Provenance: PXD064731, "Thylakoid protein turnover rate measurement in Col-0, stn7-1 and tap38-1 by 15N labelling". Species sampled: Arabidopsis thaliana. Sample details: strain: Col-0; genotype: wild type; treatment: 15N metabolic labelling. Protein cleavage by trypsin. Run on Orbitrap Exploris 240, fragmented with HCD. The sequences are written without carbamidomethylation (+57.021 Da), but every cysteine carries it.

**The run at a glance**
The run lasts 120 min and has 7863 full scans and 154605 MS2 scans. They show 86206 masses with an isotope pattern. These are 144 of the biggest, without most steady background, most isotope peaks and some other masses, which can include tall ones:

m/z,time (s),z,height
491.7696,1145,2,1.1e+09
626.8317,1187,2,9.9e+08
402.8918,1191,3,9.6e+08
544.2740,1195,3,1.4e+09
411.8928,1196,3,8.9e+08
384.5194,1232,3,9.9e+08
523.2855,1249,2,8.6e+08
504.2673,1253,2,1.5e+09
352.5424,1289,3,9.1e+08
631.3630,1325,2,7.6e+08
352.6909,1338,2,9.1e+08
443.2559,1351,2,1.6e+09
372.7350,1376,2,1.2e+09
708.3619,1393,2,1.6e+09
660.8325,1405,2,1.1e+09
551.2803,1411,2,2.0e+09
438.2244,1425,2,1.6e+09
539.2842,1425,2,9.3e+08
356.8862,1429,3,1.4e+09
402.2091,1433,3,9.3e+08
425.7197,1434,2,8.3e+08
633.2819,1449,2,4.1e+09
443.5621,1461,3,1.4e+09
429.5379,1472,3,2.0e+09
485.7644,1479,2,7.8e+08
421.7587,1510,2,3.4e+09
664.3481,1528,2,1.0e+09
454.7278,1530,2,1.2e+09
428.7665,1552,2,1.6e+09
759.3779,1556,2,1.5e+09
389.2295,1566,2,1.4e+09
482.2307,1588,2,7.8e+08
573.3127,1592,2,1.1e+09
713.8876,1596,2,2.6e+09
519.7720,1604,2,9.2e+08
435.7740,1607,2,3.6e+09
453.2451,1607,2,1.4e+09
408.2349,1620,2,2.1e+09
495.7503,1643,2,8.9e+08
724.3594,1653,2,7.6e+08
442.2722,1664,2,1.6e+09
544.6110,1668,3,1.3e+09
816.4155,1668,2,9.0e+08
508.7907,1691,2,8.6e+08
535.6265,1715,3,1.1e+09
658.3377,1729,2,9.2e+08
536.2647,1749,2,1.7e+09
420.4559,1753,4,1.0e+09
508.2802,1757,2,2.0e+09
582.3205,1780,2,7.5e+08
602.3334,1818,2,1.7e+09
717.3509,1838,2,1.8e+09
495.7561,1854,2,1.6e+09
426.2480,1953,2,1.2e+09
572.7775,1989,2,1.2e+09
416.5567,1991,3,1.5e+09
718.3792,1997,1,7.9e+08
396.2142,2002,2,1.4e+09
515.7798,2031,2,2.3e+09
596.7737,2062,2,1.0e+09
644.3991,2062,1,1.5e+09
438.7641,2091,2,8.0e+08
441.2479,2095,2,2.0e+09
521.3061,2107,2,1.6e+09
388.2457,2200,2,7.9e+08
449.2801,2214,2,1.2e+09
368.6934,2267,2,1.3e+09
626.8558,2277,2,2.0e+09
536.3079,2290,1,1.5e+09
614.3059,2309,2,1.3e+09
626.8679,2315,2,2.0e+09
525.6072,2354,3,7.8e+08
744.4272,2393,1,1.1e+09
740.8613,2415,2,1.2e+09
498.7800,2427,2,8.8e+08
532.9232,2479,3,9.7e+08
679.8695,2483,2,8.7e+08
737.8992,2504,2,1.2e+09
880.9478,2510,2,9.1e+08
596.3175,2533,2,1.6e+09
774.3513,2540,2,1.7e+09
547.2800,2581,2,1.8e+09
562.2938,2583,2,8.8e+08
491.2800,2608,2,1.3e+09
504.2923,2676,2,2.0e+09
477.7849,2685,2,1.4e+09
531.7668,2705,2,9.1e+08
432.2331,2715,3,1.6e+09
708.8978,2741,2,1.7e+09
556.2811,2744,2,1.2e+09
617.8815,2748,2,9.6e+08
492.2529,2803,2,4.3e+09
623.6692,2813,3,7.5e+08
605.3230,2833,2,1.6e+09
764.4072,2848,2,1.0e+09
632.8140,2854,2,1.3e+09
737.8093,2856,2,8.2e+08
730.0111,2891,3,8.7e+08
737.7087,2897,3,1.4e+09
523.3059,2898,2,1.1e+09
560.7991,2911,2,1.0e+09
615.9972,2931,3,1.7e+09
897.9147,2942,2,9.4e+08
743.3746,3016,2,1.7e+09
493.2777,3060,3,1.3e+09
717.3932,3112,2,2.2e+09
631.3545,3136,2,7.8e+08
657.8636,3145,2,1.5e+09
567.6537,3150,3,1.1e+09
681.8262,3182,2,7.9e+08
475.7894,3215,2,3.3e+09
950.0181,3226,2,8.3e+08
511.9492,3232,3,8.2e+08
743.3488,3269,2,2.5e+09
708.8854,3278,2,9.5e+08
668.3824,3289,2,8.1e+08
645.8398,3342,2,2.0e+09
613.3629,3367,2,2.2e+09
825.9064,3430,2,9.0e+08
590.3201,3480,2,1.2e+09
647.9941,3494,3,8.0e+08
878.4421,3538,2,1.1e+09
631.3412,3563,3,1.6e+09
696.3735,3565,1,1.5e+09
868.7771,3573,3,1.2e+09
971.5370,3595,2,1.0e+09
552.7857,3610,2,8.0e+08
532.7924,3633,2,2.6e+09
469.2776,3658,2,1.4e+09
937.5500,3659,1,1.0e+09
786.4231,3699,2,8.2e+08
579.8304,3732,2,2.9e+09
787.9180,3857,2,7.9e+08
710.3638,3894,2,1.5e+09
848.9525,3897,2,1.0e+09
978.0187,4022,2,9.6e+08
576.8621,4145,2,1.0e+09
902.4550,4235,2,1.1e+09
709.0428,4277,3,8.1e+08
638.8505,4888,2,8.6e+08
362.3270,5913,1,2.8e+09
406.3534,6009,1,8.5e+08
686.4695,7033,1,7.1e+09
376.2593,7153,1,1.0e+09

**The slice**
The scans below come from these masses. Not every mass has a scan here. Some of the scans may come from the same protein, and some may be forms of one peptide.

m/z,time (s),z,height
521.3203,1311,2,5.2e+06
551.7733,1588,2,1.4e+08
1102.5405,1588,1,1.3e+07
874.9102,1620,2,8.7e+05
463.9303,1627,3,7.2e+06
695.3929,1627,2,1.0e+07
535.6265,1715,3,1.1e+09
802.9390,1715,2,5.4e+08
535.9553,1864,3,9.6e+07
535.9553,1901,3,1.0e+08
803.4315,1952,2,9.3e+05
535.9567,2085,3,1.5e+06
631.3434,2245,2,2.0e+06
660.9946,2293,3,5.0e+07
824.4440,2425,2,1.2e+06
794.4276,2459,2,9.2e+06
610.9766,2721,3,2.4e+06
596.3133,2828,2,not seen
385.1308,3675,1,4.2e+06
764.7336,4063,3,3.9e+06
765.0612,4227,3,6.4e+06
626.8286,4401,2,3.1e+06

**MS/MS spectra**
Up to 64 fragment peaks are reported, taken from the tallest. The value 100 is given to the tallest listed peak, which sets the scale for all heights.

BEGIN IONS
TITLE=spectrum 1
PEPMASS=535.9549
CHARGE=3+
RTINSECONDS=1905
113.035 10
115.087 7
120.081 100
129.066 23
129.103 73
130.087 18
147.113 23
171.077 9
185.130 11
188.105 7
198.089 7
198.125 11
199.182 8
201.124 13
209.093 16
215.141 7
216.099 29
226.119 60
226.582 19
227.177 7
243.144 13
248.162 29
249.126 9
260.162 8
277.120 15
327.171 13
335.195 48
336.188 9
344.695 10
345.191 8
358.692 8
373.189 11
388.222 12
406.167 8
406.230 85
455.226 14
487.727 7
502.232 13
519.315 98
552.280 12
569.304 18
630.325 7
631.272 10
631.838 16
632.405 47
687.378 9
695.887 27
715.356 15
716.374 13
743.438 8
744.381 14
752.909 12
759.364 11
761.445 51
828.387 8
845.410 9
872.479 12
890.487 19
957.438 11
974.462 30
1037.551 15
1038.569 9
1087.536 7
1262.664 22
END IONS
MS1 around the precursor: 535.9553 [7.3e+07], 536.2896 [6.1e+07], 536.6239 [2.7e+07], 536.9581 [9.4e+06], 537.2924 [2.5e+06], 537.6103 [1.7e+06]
What it could be:
* TNKPQFQ(deam)EIIASTK | 0.99
Protein: ATP synthase subunit alpha, chloroplastic (atpA, P56757)
Peak annotations: immonium F at 120.081, y1-H2O at 129.103, y1-NH3 at 130.087, y1 at 147.113, IA internal at 185.130, a2 at 188.105, b2-H2O at 198.089, PQ-CO internal at 198.125, II-CO internal at 199.182, b2 at 216.099, PQ internal at 226.119, II internal at 227.177, NK internal at 243.144, y2 at 248.162, FQ(deam)-CO internal at 249.126, y5 2+ at 260.162, FQ(deam) internal at 277.120, b3-NH3 at 327.171, y3 at 335.195, b6 2+ at 358.692, PQF internal at 373.189, y4-H2O at 388.222, y4 at 406.230, b8 2+ at 487.727, PQFQ(deam) internal at 502.232, y5 at 519.315, b5-NH3 at 552.280, b5 at 569.304, PQFQ(deam)E internal at 631.272, y11 2+ at 631.838, y6 at 632.405, y12-NH3 2+ at 687.378, y12 2+ at 695.887, b6 at 716.374, y7-H2O at 743.438, y13 2+ at 752.909, y7 at 761.445, b7-NH3 at 828.387, b7 at 845.410, y8-H2O at 872.479, y8 at 890.487, b8-NH3 at 957.438, b8 at 974.462, y9 at 1037.551, b9 at 1087.536, y11 at 1262.664

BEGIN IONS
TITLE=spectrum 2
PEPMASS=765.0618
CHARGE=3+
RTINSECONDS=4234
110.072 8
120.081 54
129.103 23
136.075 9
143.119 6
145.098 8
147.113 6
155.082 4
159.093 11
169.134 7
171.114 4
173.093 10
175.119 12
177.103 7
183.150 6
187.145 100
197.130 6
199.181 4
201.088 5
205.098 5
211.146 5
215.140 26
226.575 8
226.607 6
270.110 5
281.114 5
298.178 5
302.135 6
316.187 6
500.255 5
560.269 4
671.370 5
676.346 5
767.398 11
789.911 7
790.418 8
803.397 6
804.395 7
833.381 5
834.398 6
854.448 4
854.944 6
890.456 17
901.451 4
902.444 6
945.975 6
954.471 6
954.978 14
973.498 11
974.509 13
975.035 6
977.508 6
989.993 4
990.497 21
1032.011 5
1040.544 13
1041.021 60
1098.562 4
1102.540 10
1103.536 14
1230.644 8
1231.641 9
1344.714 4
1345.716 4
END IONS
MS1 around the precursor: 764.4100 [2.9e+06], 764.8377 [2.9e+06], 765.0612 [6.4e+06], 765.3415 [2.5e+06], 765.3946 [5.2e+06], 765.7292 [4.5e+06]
What it could be:
* TLTAEAESFLKEGIQ(deam)EQLER | 0.50
* TLTAEAESFLKEGIQEQ(deam)LER | 0.40
Protein: ATP synthase subunit alpha, chloroplastic (atpA, P56757)
Peak annotations for the leading candidate: immonium F at 120.081, y1 at 175.119, a2 at 187.145, b2-H2O at 197.130, b2 at 215.140, b3-H2O at 298.178, TAE internal at 302.135, b3 at 316.187, y6 at 803.397, y8 at 973.498, y8 M+1 at 974.509, y9 at 1102.540, y10 at 1230.644, y10 M+1 at 1231.641

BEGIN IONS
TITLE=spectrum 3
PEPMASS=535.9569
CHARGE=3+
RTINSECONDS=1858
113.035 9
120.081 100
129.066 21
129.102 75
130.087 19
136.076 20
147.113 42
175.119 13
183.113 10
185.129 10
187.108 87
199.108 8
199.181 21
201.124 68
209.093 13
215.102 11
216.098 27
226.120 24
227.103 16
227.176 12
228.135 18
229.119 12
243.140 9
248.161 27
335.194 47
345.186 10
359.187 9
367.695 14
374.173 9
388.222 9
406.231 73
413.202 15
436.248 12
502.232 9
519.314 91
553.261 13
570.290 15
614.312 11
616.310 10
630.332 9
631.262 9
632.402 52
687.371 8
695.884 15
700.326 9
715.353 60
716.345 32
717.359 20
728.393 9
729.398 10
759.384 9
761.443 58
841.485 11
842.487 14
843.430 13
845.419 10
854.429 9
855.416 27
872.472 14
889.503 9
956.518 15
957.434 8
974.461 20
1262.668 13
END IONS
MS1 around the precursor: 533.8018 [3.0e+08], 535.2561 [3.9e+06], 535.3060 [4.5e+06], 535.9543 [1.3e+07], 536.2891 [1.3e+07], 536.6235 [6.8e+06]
Same precursor as scan 1. A modification may sit on another residue here, which would move the fragments between the two sites. Recurring here: that scan's y2, y3, y4, y5, y6, y7, y11 and y12 2+.
What it could be:
* TNKPQ(deam)FQEIIASTK | 0.95
Protein: ATP synthase subunit alpha, chloroplastic (atpA, P56757)
Peak annotations: immonium F at 120.081, y1-H2O at 129.102, y1-NH3 at 130.087, y1 at 147.113, IA internal at 185.129, PQ(deam)-CO internal at 199.108, II-CO internal at 199.181, b2 at 216.098, PQ(deam) internal at 227.103, II internal at 227.176, y2 at 248.161, y3 at 335.194, b6 2+ at 359.187, PQ(deam)F internal at 374.173, y4-H2O at 388.222, y4 at 406.231, y8-H2O 2+ at 436.248, PQ(deam)FQ internal at 502.232, y5 at 519.314, b5-NH3 at 553.261, b5 at 570.290, y6 at 632.402, y12-NH3 2+ at 687.371, y12 2+ at 695.884, b6-NH3 at 700.326, b6 at 717.359, y7 at 761.443, b7 at 845.419, y8-NH3 at 872.472, y8 at 889.503, b8-NH3 at 957.434, b8 at 974.461, y11 at 1262.668

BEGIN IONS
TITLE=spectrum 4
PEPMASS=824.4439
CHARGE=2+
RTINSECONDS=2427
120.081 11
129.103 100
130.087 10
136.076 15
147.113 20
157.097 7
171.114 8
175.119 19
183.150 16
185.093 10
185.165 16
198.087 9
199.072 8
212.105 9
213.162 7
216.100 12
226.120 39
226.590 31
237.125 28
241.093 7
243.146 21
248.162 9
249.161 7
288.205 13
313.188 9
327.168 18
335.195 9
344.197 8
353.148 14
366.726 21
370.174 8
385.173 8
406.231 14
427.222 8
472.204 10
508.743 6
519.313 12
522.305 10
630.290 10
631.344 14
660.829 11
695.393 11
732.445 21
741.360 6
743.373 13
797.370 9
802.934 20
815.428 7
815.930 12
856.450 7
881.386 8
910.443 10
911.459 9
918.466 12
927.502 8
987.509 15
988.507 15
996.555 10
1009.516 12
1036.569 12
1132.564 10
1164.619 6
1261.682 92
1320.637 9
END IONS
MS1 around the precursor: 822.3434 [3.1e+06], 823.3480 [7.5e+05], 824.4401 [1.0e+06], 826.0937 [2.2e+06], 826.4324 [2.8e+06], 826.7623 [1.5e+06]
Against scan 3, this peptide measures about 42.02 Da heavier. Shared peaks include scan 3's y1, y2, y3, y4 and y5.
What it could be:
* (carb)-TNKPQFQEIIASTK | 0.85
Protein: ATP synthase subunit alpha, chloroplastic (atpA, P56757)
Peak annotations: immonium F at 120.081, y1-H2O at 129.103, y1-NH3 at 130.087, y1 at 147.113, b2-H2O at 241.093, y2 at 248.162, y3 at 335.195, b3-NH3 at 370.174, y4 at 406.231, b8 2+ at 508.743, y5 at 519.313, PQFQE internal at 630.290, y11 2+ at 631.344, y12 2+ at 695.393, PQFQEI internal at 743.373, precursor-H2O 2+ at 815.428, precursor-NH3 2+ at 815.930, y9 at 1036.569, y10 at 1164.619, y11 at 1261.682

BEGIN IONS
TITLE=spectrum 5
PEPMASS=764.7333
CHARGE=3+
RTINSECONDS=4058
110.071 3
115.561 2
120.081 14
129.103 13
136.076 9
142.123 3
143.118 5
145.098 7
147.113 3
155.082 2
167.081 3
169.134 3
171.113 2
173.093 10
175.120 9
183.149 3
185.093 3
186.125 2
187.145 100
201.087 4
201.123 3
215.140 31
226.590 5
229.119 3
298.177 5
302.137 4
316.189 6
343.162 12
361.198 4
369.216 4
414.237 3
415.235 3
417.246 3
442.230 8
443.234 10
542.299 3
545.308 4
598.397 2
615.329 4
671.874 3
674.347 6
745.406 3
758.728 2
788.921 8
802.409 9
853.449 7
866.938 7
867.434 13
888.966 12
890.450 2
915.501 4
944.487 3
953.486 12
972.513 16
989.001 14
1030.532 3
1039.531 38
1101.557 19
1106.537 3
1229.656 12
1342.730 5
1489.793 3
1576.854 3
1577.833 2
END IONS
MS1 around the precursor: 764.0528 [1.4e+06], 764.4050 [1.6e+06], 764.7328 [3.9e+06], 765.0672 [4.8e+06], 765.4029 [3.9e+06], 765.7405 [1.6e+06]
What it could be:
* TLTAEAESFLKEGIQEQLER | 0.99
Protein: ATP synthase subunit alpha, chloroplastic (atpA, P56757)
Peak annotations: immonium F at 120.081, GI-CO internal at 143.118, TA-CO internal at 145.098, TA-H2O internal at 155.082, GI internal at 171.113, TA internal at 173.093, y1 at 175.120, a2 at 187.145, AE internal at 201.087, b2 at 215.140, b3-H2O at 298.177, TAE internal at 302.137, b3 at 316.189, b4-H2O at 369.216, y3 at 417.246, y4 at 545.308, y10 2+ at 615.329, y11 2+ at 671.874, y5 at 674.347, y12 2+ at 745.406, precursor-H2O 3+ at 758.728, y13 2+ at 788.921, y6 at 802.409, y14 2+ at 853.449, y15 2+ at 888.966, y7 at 915.501, y16-H2O 2+ at 944.487, y16 2+ at 953.486, y8 at 972.513, y17 2+ at 989.001, y18-H2O 2+ at 1030.532, y18 2+ at 1039.531, y9 at 1101.557, y10 at 1229.656, y11 at 1342.730, y12 at 1489.793, y13 at 1576.854

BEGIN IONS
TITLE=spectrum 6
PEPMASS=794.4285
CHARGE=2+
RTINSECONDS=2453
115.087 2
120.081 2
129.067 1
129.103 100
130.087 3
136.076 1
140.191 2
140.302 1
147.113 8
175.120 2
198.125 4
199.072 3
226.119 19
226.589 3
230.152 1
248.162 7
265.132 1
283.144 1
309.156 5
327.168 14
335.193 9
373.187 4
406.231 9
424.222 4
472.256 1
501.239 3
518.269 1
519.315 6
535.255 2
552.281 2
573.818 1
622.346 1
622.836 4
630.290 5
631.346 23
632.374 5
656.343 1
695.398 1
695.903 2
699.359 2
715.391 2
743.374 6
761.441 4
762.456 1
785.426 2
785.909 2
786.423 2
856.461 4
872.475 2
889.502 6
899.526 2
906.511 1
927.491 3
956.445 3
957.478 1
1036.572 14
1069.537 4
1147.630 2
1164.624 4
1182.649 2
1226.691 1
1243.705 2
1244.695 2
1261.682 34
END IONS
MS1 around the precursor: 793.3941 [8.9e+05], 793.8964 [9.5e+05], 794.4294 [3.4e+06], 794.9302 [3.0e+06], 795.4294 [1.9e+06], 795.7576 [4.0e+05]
Relative to scan 1, this peptide measures about 18.00 Da lighter. Shared peaks include that scan's y1, y2, y3, y4, y5 and y7. Shifted by that mass: scan 1's b8 to 956.445, b9 to 1069.537.
What it could be:
* TN(-nh3)KPQFQEIIASTK | 0.75
Protein: ATP synthase subunit alpha, chloroplastic (atpA, P56757), if the peptide is right
Peak annotations: immonium F at 120.081, y1-H2O at 129.103, y1-NH3 at 130.087, y1 at 147.113, N(-nh3)K-CO internal at 198.125, b2 at 199.072, N(-nh3)K internal at 226.119, y2-H2O at 230.152, y2 at 248.162, b3-H2O at 309.156, b3 at 327.168, y3 at 335.193, PQF internal at 373.187, y4 at 406.231, b4 at 424.222, y5 at 519.315, b5-NH3 at 535.255, b5 at 552.281, y10-H2O 2+ at 573.818, y11-H2O 2+ at 622.346, y11-NH3 2+ at 622.836, PQFQE internal at 630.290, y11 2+ at 631.346, y12 2+ at 695.398, y12 2+ M+1 at 695.903, PQFQEI internal at 743.374, y7 at 761.441, precursor-H2O 2+ at 785.426, precursor-NH3 2+ at 785.909, y8-NH3 at 872.475, y8 at 889.502, b8 at 956.445, y9 at 1036.572, b9 at 1069.537, y10 at 1164.624, y11 at 1261.682

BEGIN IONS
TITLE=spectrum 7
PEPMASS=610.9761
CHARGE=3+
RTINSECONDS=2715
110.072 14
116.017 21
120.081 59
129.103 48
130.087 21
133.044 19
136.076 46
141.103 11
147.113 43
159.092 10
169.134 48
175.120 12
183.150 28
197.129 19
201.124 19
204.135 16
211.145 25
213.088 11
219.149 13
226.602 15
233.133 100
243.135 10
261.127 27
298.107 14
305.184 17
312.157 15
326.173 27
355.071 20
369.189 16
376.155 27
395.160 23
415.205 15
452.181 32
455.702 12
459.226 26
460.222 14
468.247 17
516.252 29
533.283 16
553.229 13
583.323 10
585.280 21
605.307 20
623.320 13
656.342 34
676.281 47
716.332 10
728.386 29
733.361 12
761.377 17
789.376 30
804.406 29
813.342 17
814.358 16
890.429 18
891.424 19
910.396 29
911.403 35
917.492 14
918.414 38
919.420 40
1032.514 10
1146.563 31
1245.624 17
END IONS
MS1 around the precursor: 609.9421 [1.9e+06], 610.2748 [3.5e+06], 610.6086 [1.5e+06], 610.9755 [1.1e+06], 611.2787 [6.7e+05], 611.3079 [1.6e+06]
What it could be:
* M(ox)IDPLVNDLAQHYTGK | 0.99
Protein: Thioredoxin M2, chloroplastic (TRXM2, Q9SEU8)
Peak annotations: immonium H at 110.072, y1-H2O at 129.103, y1-NH3 at 130.087, immonium Y at 136.076, y1 at 147.113, b2-CH4SO at 197.129, y2 at 204.135, a2 at 233.133, b2 at 261.127, y3 at 305.184, b3-CH4SO at 312.157, IDP internal at 326.173, b3 at 376.155, y4 at 468.247, y5 at 605.307, y11 2+ at 623.320, y6-NH3 at 716.332, y13 2+ at 728.386, y6 at 733.361, y7 at 804.406, y8 at 917.492, y9 at 1032.514, y10 at 1146.563, y11 at 1245.624

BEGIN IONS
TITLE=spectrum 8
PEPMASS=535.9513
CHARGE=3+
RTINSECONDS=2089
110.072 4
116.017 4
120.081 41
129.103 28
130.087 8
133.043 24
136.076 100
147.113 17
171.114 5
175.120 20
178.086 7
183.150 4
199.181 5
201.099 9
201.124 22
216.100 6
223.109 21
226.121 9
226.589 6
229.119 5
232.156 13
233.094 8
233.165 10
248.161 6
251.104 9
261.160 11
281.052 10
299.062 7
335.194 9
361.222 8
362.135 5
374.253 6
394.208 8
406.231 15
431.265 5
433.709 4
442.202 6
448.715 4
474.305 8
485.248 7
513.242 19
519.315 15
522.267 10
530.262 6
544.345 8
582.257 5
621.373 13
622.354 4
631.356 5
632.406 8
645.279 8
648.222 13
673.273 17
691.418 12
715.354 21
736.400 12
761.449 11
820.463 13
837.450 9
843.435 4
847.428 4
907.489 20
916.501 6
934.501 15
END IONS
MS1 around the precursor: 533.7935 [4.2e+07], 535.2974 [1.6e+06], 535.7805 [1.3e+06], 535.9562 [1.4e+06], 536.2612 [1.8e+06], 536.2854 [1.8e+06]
What it could be:
* TNKPQ(deam)FQEIIASTK | 0.35
* TNKPQFQ(deam)EIIASTK | 0.30
* TN(deam)KPQFQEIIASTK | 0.10
* TNKPQFQEIIASTK isolated at M+1 | 0.05
Protein: ATP synthase subunit alpha, chloroplastic (atpA, P56757)
Peak annotations for the leading candidate: immonium F at 120.081, y1-H2O at 129.103, y1-NH3 at 130.087, y1 at 147.113, b2 at 216.100, y2 at 248.161, y3 at 335.194, y4 at 406.231, y5 at 519.315, y6 at 632.406, y7 at 761.449

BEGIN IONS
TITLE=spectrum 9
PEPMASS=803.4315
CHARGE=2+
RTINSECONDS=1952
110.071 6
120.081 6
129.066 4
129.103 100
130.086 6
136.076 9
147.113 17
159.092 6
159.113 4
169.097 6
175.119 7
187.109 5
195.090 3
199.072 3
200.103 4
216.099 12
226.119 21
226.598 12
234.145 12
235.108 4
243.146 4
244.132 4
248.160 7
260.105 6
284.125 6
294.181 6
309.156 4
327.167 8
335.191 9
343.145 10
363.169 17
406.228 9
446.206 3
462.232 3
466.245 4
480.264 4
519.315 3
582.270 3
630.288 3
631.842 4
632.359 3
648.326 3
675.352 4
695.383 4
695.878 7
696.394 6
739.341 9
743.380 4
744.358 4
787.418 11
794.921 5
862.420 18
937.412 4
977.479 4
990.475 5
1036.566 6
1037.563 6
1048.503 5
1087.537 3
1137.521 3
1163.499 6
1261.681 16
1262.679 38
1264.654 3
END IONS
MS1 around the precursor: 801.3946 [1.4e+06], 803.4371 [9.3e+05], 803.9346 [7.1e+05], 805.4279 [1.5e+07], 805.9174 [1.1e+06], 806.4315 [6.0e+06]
The same neutral mass as scan 3, at another charge, but 2 min later. The peaks in common include that scan's b2, y1, y2, y3, y4, y5, y11 and y12 2+.
What it could be:
* TNKPQ(deam)FQEIIASTK | 0.50
* TNKPQFQ(deam)EIIASTK | 0.45
Protein: ATP synthase subunit alpha, chloroplastic (atpA, P56757)
Peak annotations for the leading candidate: immonium F at 120.081, y1-H2O at 129.103, y1-NH3 at 130.086, y1 at 147.113, b2-NH3 at 199.072, b2 at 216.099, y2 at 248.160, b3-NH3 at 327.167, y3 at 335.191, y4 at 406.228, y5 at 519.315, y11 2+ at 631.842, y12 2+ at 695.878, PQ(deam)FQEI internal at 744.358, precursor-NH3 2+ at 794.921, y9 at 1036.566, y9 M+1 at 1037.563, b9 at 1087.537, y11 at 1262.679

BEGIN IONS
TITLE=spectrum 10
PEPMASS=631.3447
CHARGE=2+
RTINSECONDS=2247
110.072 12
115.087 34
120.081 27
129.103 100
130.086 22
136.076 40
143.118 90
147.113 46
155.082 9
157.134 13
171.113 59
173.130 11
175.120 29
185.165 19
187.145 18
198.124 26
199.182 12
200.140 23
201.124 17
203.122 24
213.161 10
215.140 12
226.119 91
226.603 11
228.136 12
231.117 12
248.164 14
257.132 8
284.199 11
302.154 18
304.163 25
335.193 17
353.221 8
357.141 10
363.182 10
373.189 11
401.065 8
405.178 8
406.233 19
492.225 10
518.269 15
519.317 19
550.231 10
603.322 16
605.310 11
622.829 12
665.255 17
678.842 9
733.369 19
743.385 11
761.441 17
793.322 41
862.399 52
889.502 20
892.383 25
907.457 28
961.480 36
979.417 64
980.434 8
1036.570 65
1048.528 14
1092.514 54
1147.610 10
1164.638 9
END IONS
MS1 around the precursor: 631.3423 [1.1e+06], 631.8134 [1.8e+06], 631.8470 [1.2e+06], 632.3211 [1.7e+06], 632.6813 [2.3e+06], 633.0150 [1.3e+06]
Compared with scan 1, this peptide measures about 344.17 Da lighter. Shared peaks include that scan's y1, y2, y3, y4, y5 and y7.
What it could be:
* PQFQEIIASTK | 0.99
Protein: ATP synthase subunit alpha, chloroplastic (atpA, P56757)
Peak annotations: immonium F at 120.081, y1-H2O at 129.103, y1-NH3 at 130.086, y1 at 147.113, a2 at 198.124, b2 at 226.119, y2 at 248.164, y3 at 335.193, b3 at 373.189, FQE internal at 405.178, y4 at 406.233, y5 at 519.317, precursor-NH3 2+ at 622.829, y7 at 761.441, y8 at 889.502, y9 at 1036.570, y10-NH3 at 1147.610, y10 at 1164.638

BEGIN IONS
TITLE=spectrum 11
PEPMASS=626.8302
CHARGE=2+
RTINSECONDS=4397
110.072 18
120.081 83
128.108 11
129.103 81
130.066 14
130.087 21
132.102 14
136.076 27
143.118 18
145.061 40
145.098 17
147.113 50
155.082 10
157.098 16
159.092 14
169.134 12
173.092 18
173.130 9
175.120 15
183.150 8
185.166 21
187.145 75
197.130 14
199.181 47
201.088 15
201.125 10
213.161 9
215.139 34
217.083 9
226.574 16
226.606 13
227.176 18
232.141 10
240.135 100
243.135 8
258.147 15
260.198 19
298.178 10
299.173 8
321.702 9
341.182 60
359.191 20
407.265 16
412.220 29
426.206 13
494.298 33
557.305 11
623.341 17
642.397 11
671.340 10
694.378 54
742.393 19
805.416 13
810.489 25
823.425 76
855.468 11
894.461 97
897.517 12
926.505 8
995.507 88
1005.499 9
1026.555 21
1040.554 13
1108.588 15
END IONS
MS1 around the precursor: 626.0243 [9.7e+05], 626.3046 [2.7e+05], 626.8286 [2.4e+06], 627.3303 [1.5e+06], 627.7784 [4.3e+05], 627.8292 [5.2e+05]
What it could be:
* (carb)-TLTAEAESFLK | 0.90
Protein: ATP synthase subunit alpha, chloroplastic (atpA, P56757)
Peak annotations: immonium F at 120.081, y1-H2O at 129.103, y1-NH3 at 130.087, b1 at 145.061, TA-CO internal at 145.098, y1 at 147.113, TA-H2O internal at 155.082, TA internal at 173.092, LT-CO internal at 187.145, LT-H2O internal at 197.130, AE internal at 201.088, LT internal at 215.139, ES internal at 217.083, b2-H2O at 240.135, b2 at 258.147, y2 at 260.198, b3-H2O at 341.182, b3 at 359.191, y3 at 407.265, y7 2+ at 412.220, y4 at 494.298, y5 at 623.341, y6 at 694.378, y7-H2O at 805.416, y7 at 823.425, y8 at 894.461, y9 at 995.507, y10 at 1108.588

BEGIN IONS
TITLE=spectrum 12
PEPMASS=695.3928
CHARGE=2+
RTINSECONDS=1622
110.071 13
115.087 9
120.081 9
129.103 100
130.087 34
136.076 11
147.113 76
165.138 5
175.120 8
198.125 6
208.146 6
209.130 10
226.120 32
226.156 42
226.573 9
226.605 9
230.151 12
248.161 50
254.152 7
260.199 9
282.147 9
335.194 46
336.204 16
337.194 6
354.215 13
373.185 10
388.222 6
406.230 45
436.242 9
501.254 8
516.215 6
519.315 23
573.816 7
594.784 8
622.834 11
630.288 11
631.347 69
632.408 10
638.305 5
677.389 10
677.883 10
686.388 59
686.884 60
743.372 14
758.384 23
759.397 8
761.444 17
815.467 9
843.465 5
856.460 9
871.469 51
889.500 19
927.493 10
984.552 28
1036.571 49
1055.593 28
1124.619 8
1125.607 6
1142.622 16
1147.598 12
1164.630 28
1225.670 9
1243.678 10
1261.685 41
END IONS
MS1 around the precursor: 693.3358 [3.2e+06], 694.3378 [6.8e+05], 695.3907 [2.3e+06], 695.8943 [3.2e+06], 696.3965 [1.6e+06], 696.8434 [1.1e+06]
Against scan 10, this peptide measures about 128.10 Da heavier. Shared peaks include that scan's y2, y3, y4, y5, y7, y8, y9 and y10. Moved by the same mass: scan 10's b2 to 354.215 (b3 here).
What it could be:
* KPQFQEIIASTK | 0.99
Protein: ATP synthase subunit alpha, chloroplastic (atpA, P56757)
Peak annotations: immonium F at 120.081, y1-H2O at 129.103, y1-NH3 at 130.087, y1 at 147.113, PQ-CO internal at 198.125, b2-H2O at 208.146, b2-NH3 at 209.130, PQ internal at 226.120, b2 at 226.156, y2-H2O at 230.151, y2 at 248.161, y3 at 335.194, b3-H2O at 336.204, b3-NH3 at 337.194, b3 at 354.215, y4-H2O at 388.222, y4 at 406.230, b7 2+ at 436.242, y5 at 519.315, y10-H2O 2+ at 573.816, y11-NH3 2+ at 622.834, PQFQE internal at 630.288, y11 2+ at 631.347, y6 at 632.408, precursor-H2O 2+ at 686.388, precursor-NH3 2+ at 686.884, PQFQEI internal at 743.372, b6 at 758.384, y7 at 761.444, b7 at 871.469, y8 at 889.500, b8 at 984.552, y9 at 1036.571, b9 at 1055.593, b10-H2O at 1124.619, b10-NH3 at 1125.607, b10 at 1142.622, y10-NH3 at 1147.598, y10 at 1164.630, b11-H2O at 1225.670, b11 at 1243.678, y11 at 1261.685

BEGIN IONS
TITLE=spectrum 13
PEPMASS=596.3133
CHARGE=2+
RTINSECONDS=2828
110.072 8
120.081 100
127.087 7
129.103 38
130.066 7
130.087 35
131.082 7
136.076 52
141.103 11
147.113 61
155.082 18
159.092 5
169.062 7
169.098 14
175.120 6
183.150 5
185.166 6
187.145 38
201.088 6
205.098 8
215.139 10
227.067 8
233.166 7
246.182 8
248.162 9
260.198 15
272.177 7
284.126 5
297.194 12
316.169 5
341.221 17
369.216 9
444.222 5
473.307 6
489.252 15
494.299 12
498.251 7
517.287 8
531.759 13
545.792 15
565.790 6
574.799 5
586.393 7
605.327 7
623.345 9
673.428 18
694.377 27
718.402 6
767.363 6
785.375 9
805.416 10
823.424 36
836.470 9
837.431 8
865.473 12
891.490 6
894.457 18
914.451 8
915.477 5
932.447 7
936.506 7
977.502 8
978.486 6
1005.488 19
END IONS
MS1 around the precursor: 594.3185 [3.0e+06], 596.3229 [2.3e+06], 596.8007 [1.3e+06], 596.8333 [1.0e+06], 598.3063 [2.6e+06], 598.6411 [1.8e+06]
Against scan 11, the neutral mass is about 61.03 Da lighter. Shared peaks include that scan's y1, y2, y4, y5, y6, y7 and y8.
What it could be:
* TLT(-h2o)AEAESFLK | 0.90
Protein: ATP synthase subunit alpha, chloroplastic (atpA, P56757)
Peak annotations: immonium F at 120.081, T(-h2o)A-CO internal at 127.087, y1-H2O at 129.103, y1-NH3 at 130.087, y1 at 147.113, T(-h2o)A internal at 155.082, a2 at 187.145, AE internal at 201.088, b2 at 215.139, y2 at 260.198, T(-h2o)AE internal at 284.126, a4 at 341.221, b4 at 369.216, y9 2+ at 489.252, y4 at 494.299, b5 at 498.251, y10 2+ at 545.792, y5-H2O at 605.327, y5 at 623.345, y6 at 694.377, b8-H2O at 767.363, b8 at 785.375, y7-H2O at 805.416, y7 at 823.424, y8 at 894.457, b9 at 932.447, y9 at 977.502

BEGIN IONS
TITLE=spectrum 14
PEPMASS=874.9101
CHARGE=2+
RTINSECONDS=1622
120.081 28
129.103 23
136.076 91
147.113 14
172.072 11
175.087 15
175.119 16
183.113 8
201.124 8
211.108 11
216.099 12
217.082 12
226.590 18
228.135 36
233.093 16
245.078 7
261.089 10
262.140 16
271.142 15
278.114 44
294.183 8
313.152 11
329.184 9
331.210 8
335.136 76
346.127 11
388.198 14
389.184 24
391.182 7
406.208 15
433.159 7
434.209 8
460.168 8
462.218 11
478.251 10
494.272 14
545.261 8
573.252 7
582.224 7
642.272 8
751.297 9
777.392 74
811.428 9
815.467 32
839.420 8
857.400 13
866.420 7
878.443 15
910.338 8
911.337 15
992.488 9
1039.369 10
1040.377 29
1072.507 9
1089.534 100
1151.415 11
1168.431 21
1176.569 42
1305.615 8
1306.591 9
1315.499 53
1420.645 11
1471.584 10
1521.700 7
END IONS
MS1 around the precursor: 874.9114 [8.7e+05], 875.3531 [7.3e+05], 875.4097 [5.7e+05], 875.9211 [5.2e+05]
What it could be:
* LNTDESPNTPGQ(deam)YGVR | 0.95
Protein: Thioredoxin M2, chloroplastic (TRXM2, Q9SEU8)
Peak annotations: immonium Y at 136.076, y1 at 175.119, b2-NH3 at 211.108, NT internal at 216.099, TD internal at 217.082, b2 at 228.135, DE internal at 245.078, PNT internal at 313.152, b3 at 329.184, y3 at 331.210, TDE internal at 346.127, TDES internal at 433.159, NTDE internal at 460.168, y4 at 494.272, a5 at 545.261, b5 at 573.252, b6-H2O at 642.272, y7 at 777.392, y8 at 878.443, y9 at 992.488, y10-NH3 at 1072.507, y10 at 1089.534, y11 at 1176.569, y12 at 1305.615, y13 at 1420.645, y14 at 1521.700

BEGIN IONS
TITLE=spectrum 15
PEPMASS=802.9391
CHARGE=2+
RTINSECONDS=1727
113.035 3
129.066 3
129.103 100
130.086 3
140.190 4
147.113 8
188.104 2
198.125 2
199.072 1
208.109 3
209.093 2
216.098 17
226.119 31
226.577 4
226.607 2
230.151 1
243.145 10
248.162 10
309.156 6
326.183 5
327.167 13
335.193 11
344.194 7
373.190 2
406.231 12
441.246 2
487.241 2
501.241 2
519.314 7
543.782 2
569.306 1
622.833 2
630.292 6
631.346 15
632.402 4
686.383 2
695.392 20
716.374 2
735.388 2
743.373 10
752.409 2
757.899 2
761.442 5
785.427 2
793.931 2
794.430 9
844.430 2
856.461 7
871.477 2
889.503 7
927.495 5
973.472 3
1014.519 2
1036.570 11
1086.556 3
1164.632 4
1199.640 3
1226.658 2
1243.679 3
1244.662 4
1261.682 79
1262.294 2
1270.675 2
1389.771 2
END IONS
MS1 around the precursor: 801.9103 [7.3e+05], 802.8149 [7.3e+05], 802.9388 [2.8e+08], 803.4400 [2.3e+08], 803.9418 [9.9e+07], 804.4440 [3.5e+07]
Against scan 1, the neutral mass is about 0.98 Da lighter. Shared peaks include scan 1's b6, y1, y2, y3, y4, y5, y6 and y7. Moved by the same mass, divided by the ion's charge: scan 1's b7 to 844.430, b8 to 973.472, b8 2+ to 487.241, b9 to 1086.556, y8 to 889.503.
What it could be:
* TNKPQFQEIIASTK | 0.99
Protein: ATP synthase subunit alpha, chloroplastic (atpA, P56757)
Peak annotations: y1-H2O at 129.103, y1-NH3 at 130.086, y1 at 147.113, a2 at 188.104, PQ-CO internal at 198.125, b2-NH3 at 199.072, b2 at 216.098, PQ internal at 226.119, y2-H2O at 230.151, NK internal at 243.145, y2 at 248.162, b3-H2O at 326.183, b3-NH3 at 327.167, y3 at 335.193, b3 at 344.194, PQF internal at 373.190, y4 at 406.231, b4 at 441.246, b8 2+ at 487.241, y5 at 519.314, b9 2+ at 543.782, b5 at 569.306, y11-NH3 2+ at 622.833, PQFQE internal at 630.292, y11 2+ at 631.346, y6 at 632.402, y12-H2O 2+ at 686.383, y12 2+ at 695.392, b6 at 716.374, PQFQEI internal at 743.373, y13 2+ at 752.409, y7 at 761.442, precursor-H2O 2+ at 793.931, precursor-NH3 2+ at 794.430, b7 at 844.430, y8 at 889.503, b8 at 973.472, y9 at 1036.570, b9 at 1086.556, y10 at 1164.632, b10 at 1199.640, y11-H2O at 1243.679, y11-NH3 at 1244.662, y11 at 1261.682, b11 at 1270.675, y12 at 1389.771

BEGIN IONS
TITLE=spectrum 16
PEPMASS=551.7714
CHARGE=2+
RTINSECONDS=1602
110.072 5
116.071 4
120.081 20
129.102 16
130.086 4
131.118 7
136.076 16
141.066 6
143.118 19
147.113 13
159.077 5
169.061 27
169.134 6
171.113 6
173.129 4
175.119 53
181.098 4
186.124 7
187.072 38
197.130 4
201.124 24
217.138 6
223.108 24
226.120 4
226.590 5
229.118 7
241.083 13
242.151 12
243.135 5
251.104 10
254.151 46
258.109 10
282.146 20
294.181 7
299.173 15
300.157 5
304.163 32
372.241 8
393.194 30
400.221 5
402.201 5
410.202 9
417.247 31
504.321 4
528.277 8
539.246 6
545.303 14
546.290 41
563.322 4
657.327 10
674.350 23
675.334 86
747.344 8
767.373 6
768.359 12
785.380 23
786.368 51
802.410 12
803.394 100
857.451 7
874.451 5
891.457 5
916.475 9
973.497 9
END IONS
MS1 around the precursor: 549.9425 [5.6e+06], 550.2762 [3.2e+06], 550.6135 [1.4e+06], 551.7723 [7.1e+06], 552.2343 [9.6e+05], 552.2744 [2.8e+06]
What it could be:
* EGIQEQ(deam)LER | 0.99
Protein: ATP synthase subunit alpha, chloroplastic (atpA, P56757)
Peak annotations: GI-CO internal at 143.118, a2 at 159.077, b2-H2O at 169.061, GI internal at 171.113, y1 at 175.119, b2 at 187.072, IQ internal at 242.151, Q(deam)L internal at 243.135, QE internal at 258.109, b3-H2O at 282.146, GIQ internal at 299.173, b3 at 300.157, y2 at 304.163, y6-H2O 2+ at 393.194, y3-NH3 at 400.221, y6 2+ at 402.201, b4-H2O at 410.202, y3 at 417.247, y4-H2O at 528.277, b5-H2O at 539.246, y4 at 546.290, y5-H2O at 657.327, y5 at 675.334, y6-H2O at 785.380, y6-NH3 at 786.368, y6 at 803.394, y7 at 916.475, y8 at 973.497

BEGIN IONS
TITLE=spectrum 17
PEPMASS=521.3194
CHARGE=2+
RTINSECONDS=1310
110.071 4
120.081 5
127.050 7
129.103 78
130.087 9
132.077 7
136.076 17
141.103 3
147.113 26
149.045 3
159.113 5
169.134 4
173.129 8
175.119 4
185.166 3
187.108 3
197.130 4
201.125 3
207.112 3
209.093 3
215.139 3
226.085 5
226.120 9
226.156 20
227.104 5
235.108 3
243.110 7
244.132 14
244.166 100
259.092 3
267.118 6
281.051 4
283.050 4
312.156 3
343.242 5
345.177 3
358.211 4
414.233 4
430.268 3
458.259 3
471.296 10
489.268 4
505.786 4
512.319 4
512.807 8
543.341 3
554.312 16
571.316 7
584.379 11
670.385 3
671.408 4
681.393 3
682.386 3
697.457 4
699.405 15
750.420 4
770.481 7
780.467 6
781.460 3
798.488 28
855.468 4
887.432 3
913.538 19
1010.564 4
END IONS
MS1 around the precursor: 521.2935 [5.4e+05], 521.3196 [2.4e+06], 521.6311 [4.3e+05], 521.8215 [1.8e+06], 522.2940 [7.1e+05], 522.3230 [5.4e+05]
What it could be:
* KDTIIGAVPK | 0.99
Protein: Thioredoxin M2, chloroplastic (TRXM2, Q9SEU8)
Peak annotations: y1-H2O at 129.103, y1-NH3 at 130.087, y1 at 147.113, VP-CO internal at 169.134, VP internal at 197.130, TI internal at 215.139, b2-H2O at 226.120, y2-H2O at 226.156, b2-NH3 at 227.104, b2 at 244.132, y2 at 244.166, b3 at 345.177, a4 at 430.268, b4 at 458.259, y5 at 471.296, precursor-H2O 2+ at 512.319, precursor-NH3 2+ at 512.807, y6 at 584.379, a7 at 671.408, b7-H2O at 681.393, y7 at 697.457, b7 at 699.405, b8-H2O at 780.467, y9 at 913.538

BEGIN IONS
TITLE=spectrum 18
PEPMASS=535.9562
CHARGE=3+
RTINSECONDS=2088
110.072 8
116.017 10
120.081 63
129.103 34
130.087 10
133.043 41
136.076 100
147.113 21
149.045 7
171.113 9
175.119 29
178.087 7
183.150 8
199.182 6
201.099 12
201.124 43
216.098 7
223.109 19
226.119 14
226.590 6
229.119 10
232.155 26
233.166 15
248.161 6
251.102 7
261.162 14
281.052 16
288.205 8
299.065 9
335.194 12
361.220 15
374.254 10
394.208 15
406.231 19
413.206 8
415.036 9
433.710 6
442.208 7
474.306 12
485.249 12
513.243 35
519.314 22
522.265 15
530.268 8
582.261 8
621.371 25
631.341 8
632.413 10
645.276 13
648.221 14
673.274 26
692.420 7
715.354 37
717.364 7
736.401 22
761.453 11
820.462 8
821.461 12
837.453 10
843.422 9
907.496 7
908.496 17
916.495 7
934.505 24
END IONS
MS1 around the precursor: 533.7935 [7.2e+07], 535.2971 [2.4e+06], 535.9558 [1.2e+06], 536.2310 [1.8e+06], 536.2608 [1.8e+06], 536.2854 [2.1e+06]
The same precursor as scan 3, but 4 min later. Recurring here: scan 3's b2, b6, y1, y2, y3, y4, y5 and y7.
What it could be:
* TNKPQ(deam)FQEIIASTK | 0.60
* TN(deam)KPQFQEIIASTK | 0.25
* TNKPQFQ(deam)EIIASTK | 0.05
Protein: ATP synthase subunit alpha, chloroplastic (atpA, P56757)
Peak annotations for the leading candidate: immonium F at 120.081, y1-H2O at 129.103, y1-NH3 at 130.087, y1 at 147.113, b2 at 216.098, y2 at 248.161, y3 at 335.194, y4 at 406.231, y5 at 519.314, b6 at 717.364, y7 at 761.453

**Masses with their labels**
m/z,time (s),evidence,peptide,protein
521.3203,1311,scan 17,KDTIIGAVPK,TRXM2
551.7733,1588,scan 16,EGIQEQ(deam)LER,atpA
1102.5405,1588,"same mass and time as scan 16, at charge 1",EGIQEQ(deam)LER,atpA
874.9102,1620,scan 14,LNTDESPNTPGQ(deam)YGVR,TRXM2
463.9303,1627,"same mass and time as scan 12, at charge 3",KPQFQEIIASTK,atpA
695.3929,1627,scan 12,KPQFQEIIASTK,atpA
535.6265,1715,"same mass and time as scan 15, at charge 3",TNKPQFQEIIASTK,atpA
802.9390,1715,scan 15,TNKPQFQEIIASTK,atpA
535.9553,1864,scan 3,TNKPQ(deam)FQEIIASTK,atpA
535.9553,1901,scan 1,TNKPQFQ(deam)EIIASTK,atpA
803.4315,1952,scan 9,TNKPQ(deam)FQEIIASTK (site uncertain),atpA
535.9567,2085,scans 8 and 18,TNKPQ(deam)FQEIIASTK (site uncertain),atpA
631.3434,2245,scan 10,PQFQEIIASTK,atpA
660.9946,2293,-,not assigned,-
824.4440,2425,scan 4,(carb)-TNKPQFQEIIASTK,atpA
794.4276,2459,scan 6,TN(-nh3)KPQFQEIIASTK (uncertain),"atpA, if the peptide is right"
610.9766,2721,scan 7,M(ox)IDPLVNDLAQHYTGK,TRXM2
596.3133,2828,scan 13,TLT(-h2o)AEAESFLK,atpA
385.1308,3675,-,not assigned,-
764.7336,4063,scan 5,TLTAEAESFLKEGIQEQLER,atpA
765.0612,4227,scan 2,TLTAEAESFLKEGIQ(deam)EQLER (site uncertain),atpA
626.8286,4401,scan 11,(carb)-TLTAEAESFLK,atpA

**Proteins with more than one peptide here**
- Scans 1, 2, 3, 4, 5, 8, 9, 10, 11, 12, 13, 15, 16 and 18: 6 peptides of ATP synthase subunit alpha, chloroplastic (atpA, P56757). These scans cover residues 467-500 of its 507 residues. Scan 6 may belong here too.
- Scans 7, 14 and 17: 3 peptides of Thioredoxin M2, chloroplastic (TRXM2, Q9SEU8). These scans cover residues 115-130, 136-151 and 165-174 of its 186 residues.